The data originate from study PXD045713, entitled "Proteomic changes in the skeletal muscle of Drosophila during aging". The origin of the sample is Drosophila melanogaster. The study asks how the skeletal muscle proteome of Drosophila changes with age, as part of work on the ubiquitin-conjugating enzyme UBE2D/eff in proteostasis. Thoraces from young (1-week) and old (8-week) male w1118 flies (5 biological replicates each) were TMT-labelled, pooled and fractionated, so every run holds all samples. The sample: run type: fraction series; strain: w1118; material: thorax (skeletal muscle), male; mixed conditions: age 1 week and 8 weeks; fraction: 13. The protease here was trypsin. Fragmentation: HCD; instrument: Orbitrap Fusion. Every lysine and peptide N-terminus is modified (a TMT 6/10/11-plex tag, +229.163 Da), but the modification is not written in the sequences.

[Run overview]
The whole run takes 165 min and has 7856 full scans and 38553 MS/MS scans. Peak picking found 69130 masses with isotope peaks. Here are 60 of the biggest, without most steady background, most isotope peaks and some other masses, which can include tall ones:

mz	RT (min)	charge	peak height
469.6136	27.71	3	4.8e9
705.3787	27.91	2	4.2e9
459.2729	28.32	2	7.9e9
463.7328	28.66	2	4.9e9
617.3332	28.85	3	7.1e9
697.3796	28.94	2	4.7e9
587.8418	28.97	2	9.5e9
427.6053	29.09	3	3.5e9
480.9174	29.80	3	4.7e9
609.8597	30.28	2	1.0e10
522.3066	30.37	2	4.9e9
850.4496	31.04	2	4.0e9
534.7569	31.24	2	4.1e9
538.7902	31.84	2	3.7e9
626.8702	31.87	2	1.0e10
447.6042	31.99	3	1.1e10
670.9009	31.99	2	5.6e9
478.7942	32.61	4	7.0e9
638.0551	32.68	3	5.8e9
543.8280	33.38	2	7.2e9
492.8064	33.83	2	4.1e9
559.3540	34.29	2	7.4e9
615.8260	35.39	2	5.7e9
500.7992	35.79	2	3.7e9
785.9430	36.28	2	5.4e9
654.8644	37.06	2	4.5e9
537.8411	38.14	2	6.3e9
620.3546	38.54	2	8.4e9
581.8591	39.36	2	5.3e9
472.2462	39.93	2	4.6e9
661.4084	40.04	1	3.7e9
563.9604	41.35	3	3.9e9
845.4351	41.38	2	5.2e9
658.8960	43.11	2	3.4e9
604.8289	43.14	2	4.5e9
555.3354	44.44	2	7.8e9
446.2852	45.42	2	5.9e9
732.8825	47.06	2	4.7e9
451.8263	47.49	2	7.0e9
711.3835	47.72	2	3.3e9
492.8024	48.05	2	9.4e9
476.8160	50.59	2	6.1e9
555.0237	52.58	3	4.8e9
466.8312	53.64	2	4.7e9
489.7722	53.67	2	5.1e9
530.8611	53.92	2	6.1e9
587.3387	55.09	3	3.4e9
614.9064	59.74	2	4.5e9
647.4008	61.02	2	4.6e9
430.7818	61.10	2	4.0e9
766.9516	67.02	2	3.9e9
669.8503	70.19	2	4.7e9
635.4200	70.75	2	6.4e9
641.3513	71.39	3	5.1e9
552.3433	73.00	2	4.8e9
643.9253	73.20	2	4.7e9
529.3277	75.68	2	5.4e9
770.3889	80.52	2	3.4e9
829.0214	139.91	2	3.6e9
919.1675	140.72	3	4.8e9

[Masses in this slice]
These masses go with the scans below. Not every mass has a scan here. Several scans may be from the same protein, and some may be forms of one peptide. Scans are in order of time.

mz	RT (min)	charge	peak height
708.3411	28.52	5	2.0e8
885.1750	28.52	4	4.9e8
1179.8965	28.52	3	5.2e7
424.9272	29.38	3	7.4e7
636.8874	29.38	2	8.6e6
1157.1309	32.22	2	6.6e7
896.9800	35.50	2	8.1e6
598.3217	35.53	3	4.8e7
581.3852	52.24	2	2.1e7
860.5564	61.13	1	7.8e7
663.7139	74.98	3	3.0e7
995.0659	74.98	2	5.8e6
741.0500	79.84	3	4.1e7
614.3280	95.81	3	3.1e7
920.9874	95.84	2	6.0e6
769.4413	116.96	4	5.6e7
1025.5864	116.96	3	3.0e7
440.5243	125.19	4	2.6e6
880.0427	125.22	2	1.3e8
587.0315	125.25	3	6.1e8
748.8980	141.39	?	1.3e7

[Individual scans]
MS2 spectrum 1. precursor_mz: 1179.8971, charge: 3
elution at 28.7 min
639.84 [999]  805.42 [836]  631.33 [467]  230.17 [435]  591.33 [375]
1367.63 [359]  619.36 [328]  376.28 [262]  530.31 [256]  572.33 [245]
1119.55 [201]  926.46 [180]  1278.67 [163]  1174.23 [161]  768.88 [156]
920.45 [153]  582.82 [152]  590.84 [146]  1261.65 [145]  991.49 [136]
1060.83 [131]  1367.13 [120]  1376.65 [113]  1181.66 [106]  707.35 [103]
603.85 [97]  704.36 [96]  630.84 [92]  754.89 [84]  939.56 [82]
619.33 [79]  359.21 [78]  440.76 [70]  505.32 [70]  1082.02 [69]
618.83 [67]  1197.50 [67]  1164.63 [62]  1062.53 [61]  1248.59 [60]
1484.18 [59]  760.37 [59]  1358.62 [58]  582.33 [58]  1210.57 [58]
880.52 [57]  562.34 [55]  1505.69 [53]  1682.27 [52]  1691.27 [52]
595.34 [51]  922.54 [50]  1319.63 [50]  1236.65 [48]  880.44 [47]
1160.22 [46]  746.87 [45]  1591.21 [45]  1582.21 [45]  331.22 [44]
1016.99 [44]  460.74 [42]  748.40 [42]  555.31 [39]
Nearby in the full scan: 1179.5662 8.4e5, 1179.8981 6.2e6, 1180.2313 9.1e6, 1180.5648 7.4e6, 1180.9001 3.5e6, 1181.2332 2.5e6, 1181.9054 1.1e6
Interpretation: EGRPPRPSGDEEPAAAGEEGAEGAADGEGGEK
Probability correct: 0.99
Alternative assignments: n/a
Peaks accounted for:
- y1, 376.28
- y2, 505.32
- y3, 562.34
- y4, 619.36
- y5, 748.40
- y6, 805.42
- y7, 920.45
- y8, 991.49
- y9, 1062.53
- y10, 1119.55
- y11, 1248.59
- y12, 1319.63
- y13, 1376.65
- y14, 1505.69
- b1, 359.21
- b3, 572.33
- b6, 922.54
- b9(2+), 582.33
- b10, 1278.67
- b10(2+), 639.84
- b11(2+), 704.36
- b12(2+), 768.88
- b18(2+), 1016.99
- b26(2+), 1367.13
- b3-17, 555.31
- b10-17, 1261.65
- b10-18(2+), 630.84
- b10-17(2+), 631.33
- b12-17(2+), 760.37
- a1, 331.22
- precursor-17(3+), 1174.23
- cleaved tag, 230.17
- b26(2+) 13C, 1367.63

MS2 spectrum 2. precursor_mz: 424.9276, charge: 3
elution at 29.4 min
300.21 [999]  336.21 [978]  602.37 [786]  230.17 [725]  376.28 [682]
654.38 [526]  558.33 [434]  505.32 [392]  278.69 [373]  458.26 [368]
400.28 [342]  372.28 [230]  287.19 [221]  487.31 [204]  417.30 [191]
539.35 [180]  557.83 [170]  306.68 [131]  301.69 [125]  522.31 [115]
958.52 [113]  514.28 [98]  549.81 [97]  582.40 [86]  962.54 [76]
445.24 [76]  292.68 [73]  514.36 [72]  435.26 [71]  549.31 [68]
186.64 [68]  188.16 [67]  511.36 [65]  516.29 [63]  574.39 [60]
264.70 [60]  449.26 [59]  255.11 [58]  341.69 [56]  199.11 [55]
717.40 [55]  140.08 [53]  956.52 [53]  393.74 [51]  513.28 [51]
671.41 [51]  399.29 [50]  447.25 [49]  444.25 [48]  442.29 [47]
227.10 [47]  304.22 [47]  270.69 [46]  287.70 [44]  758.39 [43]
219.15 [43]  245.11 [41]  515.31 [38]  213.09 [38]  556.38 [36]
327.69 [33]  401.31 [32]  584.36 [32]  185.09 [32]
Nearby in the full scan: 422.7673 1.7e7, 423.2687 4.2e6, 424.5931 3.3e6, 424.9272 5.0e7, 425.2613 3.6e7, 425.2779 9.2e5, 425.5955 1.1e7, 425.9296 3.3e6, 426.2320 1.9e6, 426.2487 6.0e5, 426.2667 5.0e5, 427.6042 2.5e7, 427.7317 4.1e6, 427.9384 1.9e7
Interpretation: GIRDPEK
Probability correct: 0.85
Alternative assignments: n/a
Peaks accounted for:
- y1, 376.28
- y2, 505.32
- y3, 602.37
- y3(2+), 301.69
- y4, 717.40
- b1, 287.19
- b2, 400.28
- b3, 556.38
- b3(2+), 278.69
- b4, 671.41
- b4(2+), 336.21
- b6(2+), 449.26
- y2-18, 487.31
- y3-18, 584.36
- y3-18(2+), 292.68
- b3-17, 539.35
- b4-17, 654.38
- b4-17(2+), 327.69
- a2, 372.28
- DP-28 internal, 185.09
- PE-28 internal, 199.11
- DP internal, 213.09
- PE internal, 227.10
- cleaved tag, 230.17

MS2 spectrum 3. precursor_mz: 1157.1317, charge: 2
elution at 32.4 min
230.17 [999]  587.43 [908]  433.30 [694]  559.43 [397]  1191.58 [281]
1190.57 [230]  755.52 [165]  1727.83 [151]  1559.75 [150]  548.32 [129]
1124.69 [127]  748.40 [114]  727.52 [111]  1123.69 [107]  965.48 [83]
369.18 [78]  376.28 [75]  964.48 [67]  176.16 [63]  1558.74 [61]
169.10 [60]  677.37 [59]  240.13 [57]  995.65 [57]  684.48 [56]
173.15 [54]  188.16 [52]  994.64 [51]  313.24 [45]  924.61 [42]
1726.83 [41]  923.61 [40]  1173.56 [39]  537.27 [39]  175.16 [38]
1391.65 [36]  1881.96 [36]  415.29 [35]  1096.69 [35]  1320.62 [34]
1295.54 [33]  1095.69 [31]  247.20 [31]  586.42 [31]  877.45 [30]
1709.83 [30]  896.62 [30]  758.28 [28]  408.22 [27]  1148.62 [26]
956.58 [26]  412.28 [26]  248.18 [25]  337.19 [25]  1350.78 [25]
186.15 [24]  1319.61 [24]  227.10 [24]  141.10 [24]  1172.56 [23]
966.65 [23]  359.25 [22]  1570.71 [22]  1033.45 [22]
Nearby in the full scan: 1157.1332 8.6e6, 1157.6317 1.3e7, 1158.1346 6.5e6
Interpretation: KPAPAAEPESEAEDGK
Probability correct: 0.99
Alternative assignments: n/a
Peaks accounted for:
- y1, 376.28
- y2, 433.30
- y3, 548.32
- y4, 677.37
- y5, 748.40
- y6, 877.45
- y7, 964.48
- y9, 1190.57
- y10, 1319.61
- y13, 1558.74
- y15, 1726.83
- b1, 587.43
- b2, 684.48
- b3, 755.52
- b5, 923.61
- b6, 994.64
- b7, 1123.69
- y1-17, 359.25
- y2-18, 415.29
- y9-18, 1172.56
- a1, 559.43
- a3, 727.52
- a6, 966.65
- a7, 1095.69
- precursor-17(2+), 1148.62
- PA-28 internal, 141.10
- PA internal, 169.10
- EP internal, 227.10
- APA internal, 240.13
- PAPA internal, 337.19
- PAAE internal, 369.18
- PAPAA internal, 408.22
- PAPAAE internal, 537.27
- cleaved tag, 230.17
- b5 13C, 924.61
- b6 13C, 995.65
- a7 13C, 1096.69
- b7 13C, 1124.69
- y9 13C, 1191.58
- y10 13C, 1320.62

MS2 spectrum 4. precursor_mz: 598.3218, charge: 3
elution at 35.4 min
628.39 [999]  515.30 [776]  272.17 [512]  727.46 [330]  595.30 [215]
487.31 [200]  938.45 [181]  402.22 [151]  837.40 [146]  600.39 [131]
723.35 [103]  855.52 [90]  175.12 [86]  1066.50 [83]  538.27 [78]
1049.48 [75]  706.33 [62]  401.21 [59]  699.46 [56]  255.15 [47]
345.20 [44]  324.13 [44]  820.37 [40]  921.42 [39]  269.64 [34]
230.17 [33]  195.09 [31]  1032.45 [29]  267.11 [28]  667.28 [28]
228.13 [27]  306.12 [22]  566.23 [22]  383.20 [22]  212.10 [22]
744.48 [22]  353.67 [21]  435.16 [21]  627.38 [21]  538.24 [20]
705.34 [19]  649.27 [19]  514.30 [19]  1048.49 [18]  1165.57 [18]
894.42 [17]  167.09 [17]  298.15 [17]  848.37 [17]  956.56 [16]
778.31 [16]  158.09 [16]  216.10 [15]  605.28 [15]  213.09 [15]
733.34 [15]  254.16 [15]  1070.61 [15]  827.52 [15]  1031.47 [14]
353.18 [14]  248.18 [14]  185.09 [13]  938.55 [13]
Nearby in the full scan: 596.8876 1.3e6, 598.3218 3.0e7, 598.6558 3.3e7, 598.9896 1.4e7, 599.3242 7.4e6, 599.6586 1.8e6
Interpretation: DGLLVQTNQGHEPR
Probability correct: 0.99
Alternative assignments: n/a
Peaks accounted for:
- y1, 175.12
- y2, 272.17
- y3, 401.21
- y4, 538.27
- y4(2+), 269.64
- y5, 595.30
- y5(2+), 298.15
- y6, 723.35
- y7, 837.40
- y8, 938.45
- y9, 1066.50
- y10, 1165.57
- b1, 345.20
- b2, 402.22
- b3, 515.30
- b4, 628.39
- b5, 727.46
- b6, 855.52
- b7, 956.56
- b8, 1070.61
- y1-17, 158.09
- y2-18, 254.16
- y2-17, 255.15
- y3-18, 383.20
- y6-18, 705.34
- y6-17, 706.33
- y6-18(2+), 353.18
- y6-17(2+), 353.67
- y7-17, 820.37
- y8-17, 921.42
- y9-18, 1048.49
- y9-17, 1049.48
- b7-18, 938.55
- a3, 487.31
- a4, 600.39
- a5, 699.46
- a6, 827.52
- GH-28 internal, 167.09
- GH internal, 195.09
- TN internal, 216.10
- VQ internal, 228.13
- HE internal, 267.11
- GHE-18 internal, 306.12
- GHE internal, 324.13
- cleaved tag, 230.17

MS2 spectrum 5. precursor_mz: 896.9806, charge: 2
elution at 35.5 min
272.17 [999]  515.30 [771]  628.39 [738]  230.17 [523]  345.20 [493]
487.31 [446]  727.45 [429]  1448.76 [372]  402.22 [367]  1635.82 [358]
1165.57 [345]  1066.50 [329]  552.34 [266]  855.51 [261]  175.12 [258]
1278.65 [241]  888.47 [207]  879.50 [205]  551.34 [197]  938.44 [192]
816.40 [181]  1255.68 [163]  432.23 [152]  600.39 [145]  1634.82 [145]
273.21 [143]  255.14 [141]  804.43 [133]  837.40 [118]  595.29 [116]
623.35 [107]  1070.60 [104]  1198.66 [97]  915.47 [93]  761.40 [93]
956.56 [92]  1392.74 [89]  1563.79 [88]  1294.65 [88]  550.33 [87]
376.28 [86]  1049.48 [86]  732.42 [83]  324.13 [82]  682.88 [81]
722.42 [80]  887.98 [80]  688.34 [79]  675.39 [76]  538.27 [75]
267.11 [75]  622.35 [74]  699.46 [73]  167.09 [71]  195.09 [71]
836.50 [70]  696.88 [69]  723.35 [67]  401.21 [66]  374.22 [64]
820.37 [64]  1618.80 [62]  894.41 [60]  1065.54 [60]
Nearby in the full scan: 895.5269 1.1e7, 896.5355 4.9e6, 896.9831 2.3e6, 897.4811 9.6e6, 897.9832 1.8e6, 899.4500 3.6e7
Same neutral mass as scan 4, in a different charge state and at about the same time. The peaks in common include that scan's y3, y4, y5, y6, y7, y8, y9 and y10.
Interpretation: DGLLVQTNQGHEPR
Probability correct: 0.99
Alternative assignments: n/a
Peaks accounted for:
- y1, 175.12
- y2, 272.17
- y3, 401.21
- y4, 538.27
- y5, 595.29
- y6, 723.35
- y7, 837.40
- y8, 938.44
- y9, 1066.50
- y10, 1165.57
- y11, 1278.65
- y13, 1448.76
- b1, 345.20
- b2, 402.22
- b3, 515.30
- b4, 628.39
- b5, 727.45
- b6, 855.51
- b7, 956.56
- b8, 1070.60
- b9, 1198.66
- b10, 1255.68
- b11, 1392.74
- b11(2+), 696.88
- b12(2+), 761.40
- y2-17, 255.14
- y7-17, 820.37
- y9-17, 1049.48
- a2, 374.22
- a3, 487.31
- a4, 600.39
- a5, 699.46
- precursor-18(2+), 887.98
- precursor-17(2+), 888.47
- GH-28 internal, 167.09
- GH internal, 195.09
- HE internal, 267.11
- GHE internal, 324.13
- cleaved tag, 230.17

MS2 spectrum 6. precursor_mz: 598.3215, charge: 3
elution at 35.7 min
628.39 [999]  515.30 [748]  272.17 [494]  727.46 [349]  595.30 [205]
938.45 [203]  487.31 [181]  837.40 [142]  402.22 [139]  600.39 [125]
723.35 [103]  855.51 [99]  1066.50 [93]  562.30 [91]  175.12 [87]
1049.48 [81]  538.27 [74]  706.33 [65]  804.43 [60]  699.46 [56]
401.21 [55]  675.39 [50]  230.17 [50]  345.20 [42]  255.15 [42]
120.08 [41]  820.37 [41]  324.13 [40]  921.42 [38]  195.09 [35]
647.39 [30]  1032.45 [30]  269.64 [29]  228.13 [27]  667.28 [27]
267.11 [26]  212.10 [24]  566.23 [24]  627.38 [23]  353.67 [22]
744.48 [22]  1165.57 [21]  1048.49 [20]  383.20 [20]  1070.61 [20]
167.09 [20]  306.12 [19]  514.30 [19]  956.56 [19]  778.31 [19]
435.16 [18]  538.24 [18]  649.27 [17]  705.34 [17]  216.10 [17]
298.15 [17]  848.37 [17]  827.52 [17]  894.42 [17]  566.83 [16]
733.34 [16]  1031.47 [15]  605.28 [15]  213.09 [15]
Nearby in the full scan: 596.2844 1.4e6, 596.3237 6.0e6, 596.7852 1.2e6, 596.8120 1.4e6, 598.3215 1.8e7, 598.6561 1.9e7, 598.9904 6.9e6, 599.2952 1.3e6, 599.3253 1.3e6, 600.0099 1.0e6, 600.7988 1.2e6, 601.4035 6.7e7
The same precursor as scan 4 and at about the same time. Recurring here: scan 4's y4(2+), y5, y5(2+), y6, y7, y8, y9 and y10.
Interpretation: DGLLVQTNQGHEPR
Probability correct: 0.99
Alternative assignments: n/a
Peaks accounted for:
- y1, 175.12
- y2, 272.17
- y3, 401.21
- y4, 538.27
- y4(2+), 269.64
- y5, 595.30
- y5(2+), 298.15
- y6, 723.35
- y7, 837.40
- y8, 938.45
- y9, 1066.50
- y10, 1165.57
- b1, 345.20
- b2, 402.22
- b3, 515.30
- b4, 628.39
- b5, 727.46
- b6, 855.51
- b7, 956.56
- b8, 1070.61
- y2-17, 255.15
- y3-18, 383.20
- y6-18, 705.34
- y6-17, 706.33
- y6-17(2+), 353.67
- y7-17, 820.37
- y8-17, 921.42
- y9-18, 1048.49
- y9-17, 1049.48
- a3, 487.31
- a4, 600.39
- a5, 699.46
- a6, 827.52
- GH-28 internal, 167.09
- GH internal, 195.09
- TN internal, 216.10
- VQ internal, 228.13
- HE internal, 267.11
- GHE-18 internal, 306.12
- GHE internal, 324.13
- cleaved tag, 230.17

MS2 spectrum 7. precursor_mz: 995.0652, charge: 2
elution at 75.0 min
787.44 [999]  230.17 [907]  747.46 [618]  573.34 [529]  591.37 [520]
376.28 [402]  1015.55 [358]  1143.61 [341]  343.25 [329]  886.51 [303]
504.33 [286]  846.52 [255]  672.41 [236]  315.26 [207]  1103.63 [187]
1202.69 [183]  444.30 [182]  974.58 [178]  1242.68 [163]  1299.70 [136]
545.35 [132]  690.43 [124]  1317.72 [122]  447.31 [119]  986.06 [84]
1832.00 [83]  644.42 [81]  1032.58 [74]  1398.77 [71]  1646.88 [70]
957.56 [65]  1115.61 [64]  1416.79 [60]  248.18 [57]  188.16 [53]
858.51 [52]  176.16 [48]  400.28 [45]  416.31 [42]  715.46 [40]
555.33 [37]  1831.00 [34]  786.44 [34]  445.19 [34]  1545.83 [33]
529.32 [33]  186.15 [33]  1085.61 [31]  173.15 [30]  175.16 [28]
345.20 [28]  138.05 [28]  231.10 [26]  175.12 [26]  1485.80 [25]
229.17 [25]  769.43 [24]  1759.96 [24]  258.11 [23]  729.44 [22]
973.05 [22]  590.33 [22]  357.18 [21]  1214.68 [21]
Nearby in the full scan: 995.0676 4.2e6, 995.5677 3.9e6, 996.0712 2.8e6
Interpretation: LTEVDVEQVGVSGAK
Probability correct: 0.99
Alternative assignments: n/a
Peaks accounted for:
- y1, 376.28
- y2, 447.31
- y3, 504.33
- y4, 591.37
- y5, 690.43
- y6, 747.46
- y7, 846.52
- y8, 974.58
- y9, 1103.63
- y10, 1202.69
- y11, 1317.72
- y12, 1416.79
- y13, 1545.83
- y14, 1646.88
- b1, 343.25
- b2, 444.30
- b3, 573.34
- b4, 672.41
- b5, 787.44
- b6, 886.51
- b7, 1015.55
- b8, 1143.61
- b9, 1242.68
- b10, 1299.70
- b11, 1398.77
- b12, 1485.80
- y6-18, 729.44
- y8-17, 957.56
- y9-18, 1085.61
- b3-18, 555.33
- b5-18, 769.43
- a1, 315.26
- a2, 416.31
- a3, 545.35
- a4, 644.42
- a6, 858.51
- a8, 1115.61
- a9, 1214.68
- precursor-18(2+), 986.06
- TE internal, 231.10
- EQ internal, 258.11
- VEQ internal, 357.18
- TEVD internal, 445.19
- cleaved tag, 230.17

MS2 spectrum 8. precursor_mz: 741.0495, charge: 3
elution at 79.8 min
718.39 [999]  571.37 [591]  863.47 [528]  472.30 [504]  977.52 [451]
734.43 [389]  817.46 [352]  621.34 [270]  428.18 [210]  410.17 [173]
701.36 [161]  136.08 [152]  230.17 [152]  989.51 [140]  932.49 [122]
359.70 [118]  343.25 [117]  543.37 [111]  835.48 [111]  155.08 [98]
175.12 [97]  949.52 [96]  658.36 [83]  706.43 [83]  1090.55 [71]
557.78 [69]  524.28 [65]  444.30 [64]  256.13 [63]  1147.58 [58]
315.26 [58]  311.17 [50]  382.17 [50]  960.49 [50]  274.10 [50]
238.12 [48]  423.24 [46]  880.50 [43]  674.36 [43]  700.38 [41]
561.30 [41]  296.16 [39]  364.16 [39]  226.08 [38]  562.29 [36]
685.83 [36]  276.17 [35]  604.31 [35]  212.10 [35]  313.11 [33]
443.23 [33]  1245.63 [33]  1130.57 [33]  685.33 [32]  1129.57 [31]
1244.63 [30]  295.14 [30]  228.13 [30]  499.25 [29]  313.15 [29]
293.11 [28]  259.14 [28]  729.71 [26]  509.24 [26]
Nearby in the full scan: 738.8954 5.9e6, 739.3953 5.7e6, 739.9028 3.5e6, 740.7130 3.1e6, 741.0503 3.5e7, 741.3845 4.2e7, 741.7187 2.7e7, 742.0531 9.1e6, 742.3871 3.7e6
Interpretation: LEVYENPGTGDVPPTFTR
Probability correct: 0.99
Alternative assignments: n/a
Peaks accounted for:
- y1, 175.12
- y2, 276.17
- y3, 423.24
- y4, 524.28
- y5, 621.34
- y5(2+), 311.17
- y6, 718.39
- y6(2+), 359.70
- y7, 817.46
- y8, 932.49
- y9, 989.51
- y10, 1090.55
- y11, 1147.58
- y12, 1244.63
- b1, 343.25
- b2, 472.30
- b3, 571.37
- b4, 734.43
- b5, 863.47
- b6, 977.52
- y2-17, 259.14
- y5-17, 604.31
- y6-18, 700.38
- y6-17, 701.36
- y11-18, 1129.57
- b6-17, 960.49
- a1, 315.26
- a2, 444.30
- a3, 543.37
- a4, 706.43
- a5, 835.48
- a6, 949.52
- PG internal, 155.08
- NP internal, 212.10
- PGT-18 internal, 238.12
- PGT internal, 256.13
- TGD internal, 274.10
- YE internal, 293.11
- PPT internal, 296.16
- PGTG internal, 313.15
- PGTGD internal, 428.18
- PPTF internal, 443.23
- Imm-Y, 136.08
- cleaved tag, 230.17
- y11-18 13C, 1130.57
- y12 13C, 1245.63

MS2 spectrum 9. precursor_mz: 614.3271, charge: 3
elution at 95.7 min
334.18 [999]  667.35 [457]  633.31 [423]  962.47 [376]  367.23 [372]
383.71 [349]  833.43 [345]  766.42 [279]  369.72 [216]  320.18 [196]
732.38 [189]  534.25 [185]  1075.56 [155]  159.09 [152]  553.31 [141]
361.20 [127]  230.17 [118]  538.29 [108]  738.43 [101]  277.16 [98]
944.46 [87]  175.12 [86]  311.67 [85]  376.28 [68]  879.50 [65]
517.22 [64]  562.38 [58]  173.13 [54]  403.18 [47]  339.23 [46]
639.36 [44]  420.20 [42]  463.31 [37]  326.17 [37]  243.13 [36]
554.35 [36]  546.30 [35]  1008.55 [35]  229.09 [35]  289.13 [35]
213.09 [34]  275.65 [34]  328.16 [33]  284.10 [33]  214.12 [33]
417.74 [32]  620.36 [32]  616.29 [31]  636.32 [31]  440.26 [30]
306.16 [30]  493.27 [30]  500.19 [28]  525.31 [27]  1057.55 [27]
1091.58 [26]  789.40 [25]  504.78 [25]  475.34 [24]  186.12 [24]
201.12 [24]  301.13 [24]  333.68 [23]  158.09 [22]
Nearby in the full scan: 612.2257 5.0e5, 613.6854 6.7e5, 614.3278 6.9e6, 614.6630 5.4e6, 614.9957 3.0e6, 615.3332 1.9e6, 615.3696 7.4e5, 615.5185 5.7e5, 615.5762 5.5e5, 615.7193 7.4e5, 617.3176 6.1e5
Interpretation: HWNVLETVVNNMR
Probability correct: 0.99
Alternative assignments: n/a
Peaks accounted for:
- y1, 175.12
- y2, 306.16
- y3, 420.20
- y4, 534.25
- y5, 633.31
- y6, 732.38
- y7, 833.43
- y8, 962.47
- y9, 1075.56
- b1, 367.23
- b2, 553.31
- b2(2+), 277.16
- b3, 667.35
- b3(2+), 334.18
- b4, 766.42
- b4(2+), 383.71
- b5, 879.50
- b5(2+), 440.26
- b6, 1008.55
- b6(2+), 504.78
- y1-17, 158.09
- y2-17, 289.13
- y3-17, 403.18
- y4-17, 517.22
- y5-17, 616.29
- y8-18, 944.46
- y9-18, 1057.55
- y11-17(2+), 636.32
- b7-18, 1091.58
- b7-18(2+), 546.30
- a1, 339.23
- a2, 525.31
- a3, 639.36
- a4, 738.43
- TV-28 internal, 173.13
- NV-28 internal, 186.12
- TV internal, 201.12
- NV internal, 214.12
- NN internal, 229.09
- LE internal, 243.13
- WN internal, 301.13
- VNN internal, 328.16
- Imm-W, 159.09
- cleaved tag, 230.17

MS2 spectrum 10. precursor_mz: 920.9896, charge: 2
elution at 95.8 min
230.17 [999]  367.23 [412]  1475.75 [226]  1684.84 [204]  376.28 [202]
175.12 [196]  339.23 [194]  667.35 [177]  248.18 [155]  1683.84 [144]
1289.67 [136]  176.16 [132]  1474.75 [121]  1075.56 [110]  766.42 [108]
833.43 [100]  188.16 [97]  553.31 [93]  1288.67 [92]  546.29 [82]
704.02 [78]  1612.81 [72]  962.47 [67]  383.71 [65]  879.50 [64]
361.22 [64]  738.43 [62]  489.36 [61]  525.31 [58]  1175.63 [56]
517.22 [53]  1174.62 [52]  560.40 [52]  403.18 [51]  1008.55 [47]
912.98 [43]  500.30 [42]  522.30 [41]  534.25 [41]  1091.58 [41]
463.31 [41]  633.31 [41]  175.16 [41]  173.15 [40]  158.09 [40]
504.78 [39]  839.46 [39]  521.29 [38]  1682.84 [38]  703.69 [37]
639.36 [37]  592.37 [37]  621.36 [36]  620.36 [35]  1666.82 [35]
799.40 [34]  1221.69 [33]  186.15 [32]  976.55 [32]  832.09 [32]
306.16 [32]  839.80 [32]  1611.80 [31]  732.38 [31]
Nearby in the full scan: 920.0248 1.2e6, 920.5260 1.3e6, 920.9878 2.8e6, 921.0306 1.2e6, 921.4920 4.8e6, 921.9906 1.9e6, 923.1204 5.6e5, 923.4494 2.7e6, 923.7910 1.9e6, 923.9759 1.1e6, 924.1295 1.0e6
The same neutral mass as scan 9, in a different charge state and at about the same time. Recurring here: that scan's y1, y2, y4, y5, y6, y7, y8 and y9.
Interpretation: HWNVLETVVNNMR
Probability correct: 0.99
Alternative assignments: n/a
Peaks accounted for:
- y1, 175.12
- y2, 306.16
- y4, 534.25
- y5, 633.31
- y6, 732.38
- y7, 833.43
- y8, 962.47
- y9, 1075.56
- y10, 1174.62
- y11, 1288.67
- y12, 1474.75
- b1, 367.23
- b2, 553.31
- b3, 667.35
- b4, 766.42
- b5, 879.50
- b6, 1008.55
- b6(2+), 504.78
- y1-17, 158.09
- y3-17, 403.18
- y4-17, 517.22
- b7-18, 1091.58
- b7-18(2+), 546.29
- a1, 339.23
- a2, 525.31
- a3, 639.36
- a4, 738.43
- cleaved tag, 230.17
- y10 13C, 1175.63
- y11 13C, 1289.67

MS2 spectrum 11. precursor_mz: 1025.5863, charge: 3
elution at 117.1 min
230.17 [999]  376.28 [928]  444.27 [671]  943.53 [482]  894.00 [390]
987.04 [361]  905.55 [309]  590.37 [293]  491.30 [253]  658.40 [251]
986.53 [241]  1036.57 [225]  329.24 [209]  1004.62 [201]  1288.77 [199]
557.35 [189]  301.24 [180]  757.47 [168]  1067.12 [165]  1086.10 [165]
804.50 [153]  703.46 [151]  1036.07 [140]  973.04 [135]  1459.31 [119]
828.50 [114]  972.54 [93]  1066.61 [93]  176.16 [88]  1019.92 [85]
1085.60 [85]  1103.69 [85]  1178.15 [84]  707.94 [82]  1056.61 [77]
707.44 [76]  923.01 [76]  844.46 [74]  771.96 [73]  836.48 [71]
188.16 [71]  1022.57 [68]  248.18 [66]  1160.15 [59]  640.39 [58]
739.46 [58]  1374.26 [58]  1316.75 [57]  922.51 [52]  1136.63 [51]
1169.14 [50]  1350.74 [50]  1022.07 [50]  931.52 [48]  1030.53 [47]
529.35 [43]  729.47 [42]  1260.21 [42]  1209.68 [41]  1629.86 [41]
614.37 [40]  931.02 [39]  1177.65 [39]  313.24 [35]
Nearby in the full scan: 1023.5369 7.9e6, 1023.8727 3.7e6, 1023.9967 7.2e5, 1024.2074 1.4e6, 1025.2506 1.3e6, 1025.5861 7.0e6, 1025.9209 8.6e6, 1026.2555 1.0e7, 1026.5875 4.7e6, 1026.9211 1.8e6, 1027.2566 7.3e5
Interpretation: VDLTVADIKEEDGQVVTTIVDK
Probability correct: 0.99
Alternative assignments: n/a
Peaks accounted for:
- y1, 376.28
- y2, 491.30
- y3, 590.37
- y4, 703.46
- y5, 804.50
- y6, 905.55
- y7, 1004.62
- y8, 1103.69
- y10, 1288.77
- y15(2+), 1066.61
- b1, 329.24
- b2, 444.27
- b3, 557.35
- b4, 658.40
- b5, 757.47
- b6, 828.50
- b7, 943.53
- b8, 1056.61
- b9(2+), 707.44
- b10(2+), 771.96
- b11(2+), 836.48
- b12(2+), 894.00
- b13(2+), 922.51
- b14(2+), 986.53
- b15(2+), 1036.07
- b16(2+), 1085.60
- b4-18, 640.39
- b5-18, 739.46
- b18-18(2+), 1177.65
- b18-17(2+), 1178.15
- a1, 301.24
- a3, 529.35
- a5, 729.47
- precursor-17(3+), 1019.92
- cleaved tag, 230.17
- b9(2+) 13C, 707.94
- b13(2+) 13C, 923.01
- b14(2+) 13C, 987.04
- b15(2+) 13C, 1036.57
- y15(2+) 13C, 1067.12
- b16(2+) 13C, 1086.10

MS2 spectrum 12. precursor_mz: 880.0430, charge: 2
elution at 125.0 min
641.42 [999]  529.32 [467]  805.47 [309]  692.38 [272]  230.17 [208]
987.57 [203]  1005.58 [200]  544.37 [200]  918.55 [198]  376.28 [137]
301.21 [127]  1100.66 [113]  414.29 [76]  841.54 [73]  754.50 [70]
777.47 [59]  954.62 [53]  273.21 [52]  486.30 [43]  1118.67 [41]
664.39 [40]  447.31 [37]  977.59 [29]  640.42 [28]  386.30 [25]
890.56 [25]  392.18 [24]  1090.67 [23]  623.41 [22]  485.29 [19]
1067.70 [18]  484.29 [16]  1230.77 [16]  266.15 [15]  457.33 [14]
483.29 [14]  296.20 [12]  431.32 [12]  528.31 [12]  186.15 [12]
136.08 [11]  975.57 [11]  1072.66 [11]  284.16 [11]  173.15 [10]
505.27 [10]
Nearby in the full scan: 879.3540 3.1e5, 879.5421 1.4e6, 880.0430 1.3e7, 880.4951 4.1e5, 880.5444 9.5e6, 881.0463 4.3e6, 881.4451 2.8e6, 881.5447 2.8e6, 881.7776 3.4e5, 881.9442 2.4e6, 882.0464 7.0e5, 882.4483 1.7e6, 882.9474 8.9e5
Interpretation: ALDYLLSLPPAK
Probability correct: 0.99
Alternative assignments: n/a
Peaks accounted for:
- y1, 376.28
- y2, 447.31
- y3, 544.37
- y4, 641.42
- y5, 754.50
- y6, 841.54
- y7, 954.62
- y8, 1067.70
- y9, 1230.77
- b1, 301.21
- b2, 414.29
- b3, 529.32
- b4, 692.38
- b5, 805.47
- b6, 918.55
- b7, 1005.58
- b8, 1118.67
- y4-18, 623.41
- b7-18, 987.57
- b8-18, 1100.66
- a1, 273.21
- a2, 386.30
- a4, 664.39
- a5, 777.47
- a6, 890.56
- a7, 977.59
- a8, 1090.67
- PPA internal, 266.15
- LDY internal, 392.18
- LDYL internal, 505.27
- Imm-Y, 136.08
- cleaved tag, 230.17

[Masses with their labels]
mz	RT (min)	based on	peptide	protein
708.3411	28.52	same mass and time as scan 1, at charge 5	EGRPPRPSGDEEPAAAGEEGAEGAADGEGGEK	Strn-Mlck
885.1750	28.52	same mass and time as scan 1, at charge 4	EGRPPRPSGDEEPAAAGEEGAEGAADGEGGEK	Strn-Mlck
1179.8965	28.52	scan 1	EGRPPRPSGDEEPAAAGEEGAEGAADGEGGEK	Strn-Mlck
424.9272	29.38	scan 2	GIRDPEK	-
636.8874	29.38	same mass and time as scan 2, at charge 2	GIRDPEK	-
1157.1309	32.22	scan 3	KPAPAAEPESEAEDGK	Strn-Mlck
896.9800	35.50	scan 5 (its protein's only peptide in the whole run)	DGLLVQTNQGHEPR	Gel (rests on one peptide)
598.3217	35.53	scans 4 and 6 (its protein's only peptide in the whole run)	DGLLVQTNQGHEPR	Gel (rests on one peptide)
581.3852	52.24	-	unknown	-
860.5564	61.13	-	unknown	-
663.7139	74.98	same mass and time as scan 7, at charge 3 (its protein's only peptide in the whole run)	LTEVDVEQVGVSGAK	Swip-1 (rests on one peptide)
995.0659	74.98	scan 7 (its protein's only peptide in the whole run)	LTEVDVEQVGVSGAK	Swip-1 (rests on one peptide)
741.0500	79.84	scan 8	LEVYENPGTGDVPPTFTR	Strn-Mlck
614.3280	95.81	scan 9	HWNVLETVVNNMR	RH26533p (Q8SZK5)
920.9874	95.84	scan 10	HWNVLETVVNNMR	RH26533p (Q8SZK5)
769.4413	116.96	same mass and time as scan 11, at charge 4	VDLTVADIKEEDGQVVTTIVDK	RH26533p (Q8SZK5)
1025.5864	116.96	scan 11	VDLTVADIKEEDGQVVTTIVDK	RH26533p (Q8SZK5)
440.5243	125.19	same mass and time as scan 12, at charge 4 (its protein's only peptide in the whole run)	ALDYLLSLPPAK	Cpr49Ae (rests on one peptide)
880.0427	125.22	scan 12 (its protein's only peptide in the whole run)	ALDYLLSLPPAK	Cpr49Ae (rests on one peptide)
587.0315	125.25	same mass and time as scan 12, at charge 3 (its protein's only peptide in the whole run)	ALDYLLSLPPAK	Cpr49Ae (rests on one peptide)
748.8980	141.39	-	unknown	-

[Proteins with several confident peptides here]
- Scans 1, 3 and 8: 3 peptides of Stretchin-Mlck, isoform R (Strn-Mlck, A1ZA73). These scans cover residues 1192-1207, 1332-1349 and 1449-1480 of its 1918 residues.
- Scans 9, 10 and 11: 2 peptides of RH26533p (Dmel\CG31769, Q8SZK5). These scans cover residues 39-51 and 261-282 of its 311 residues.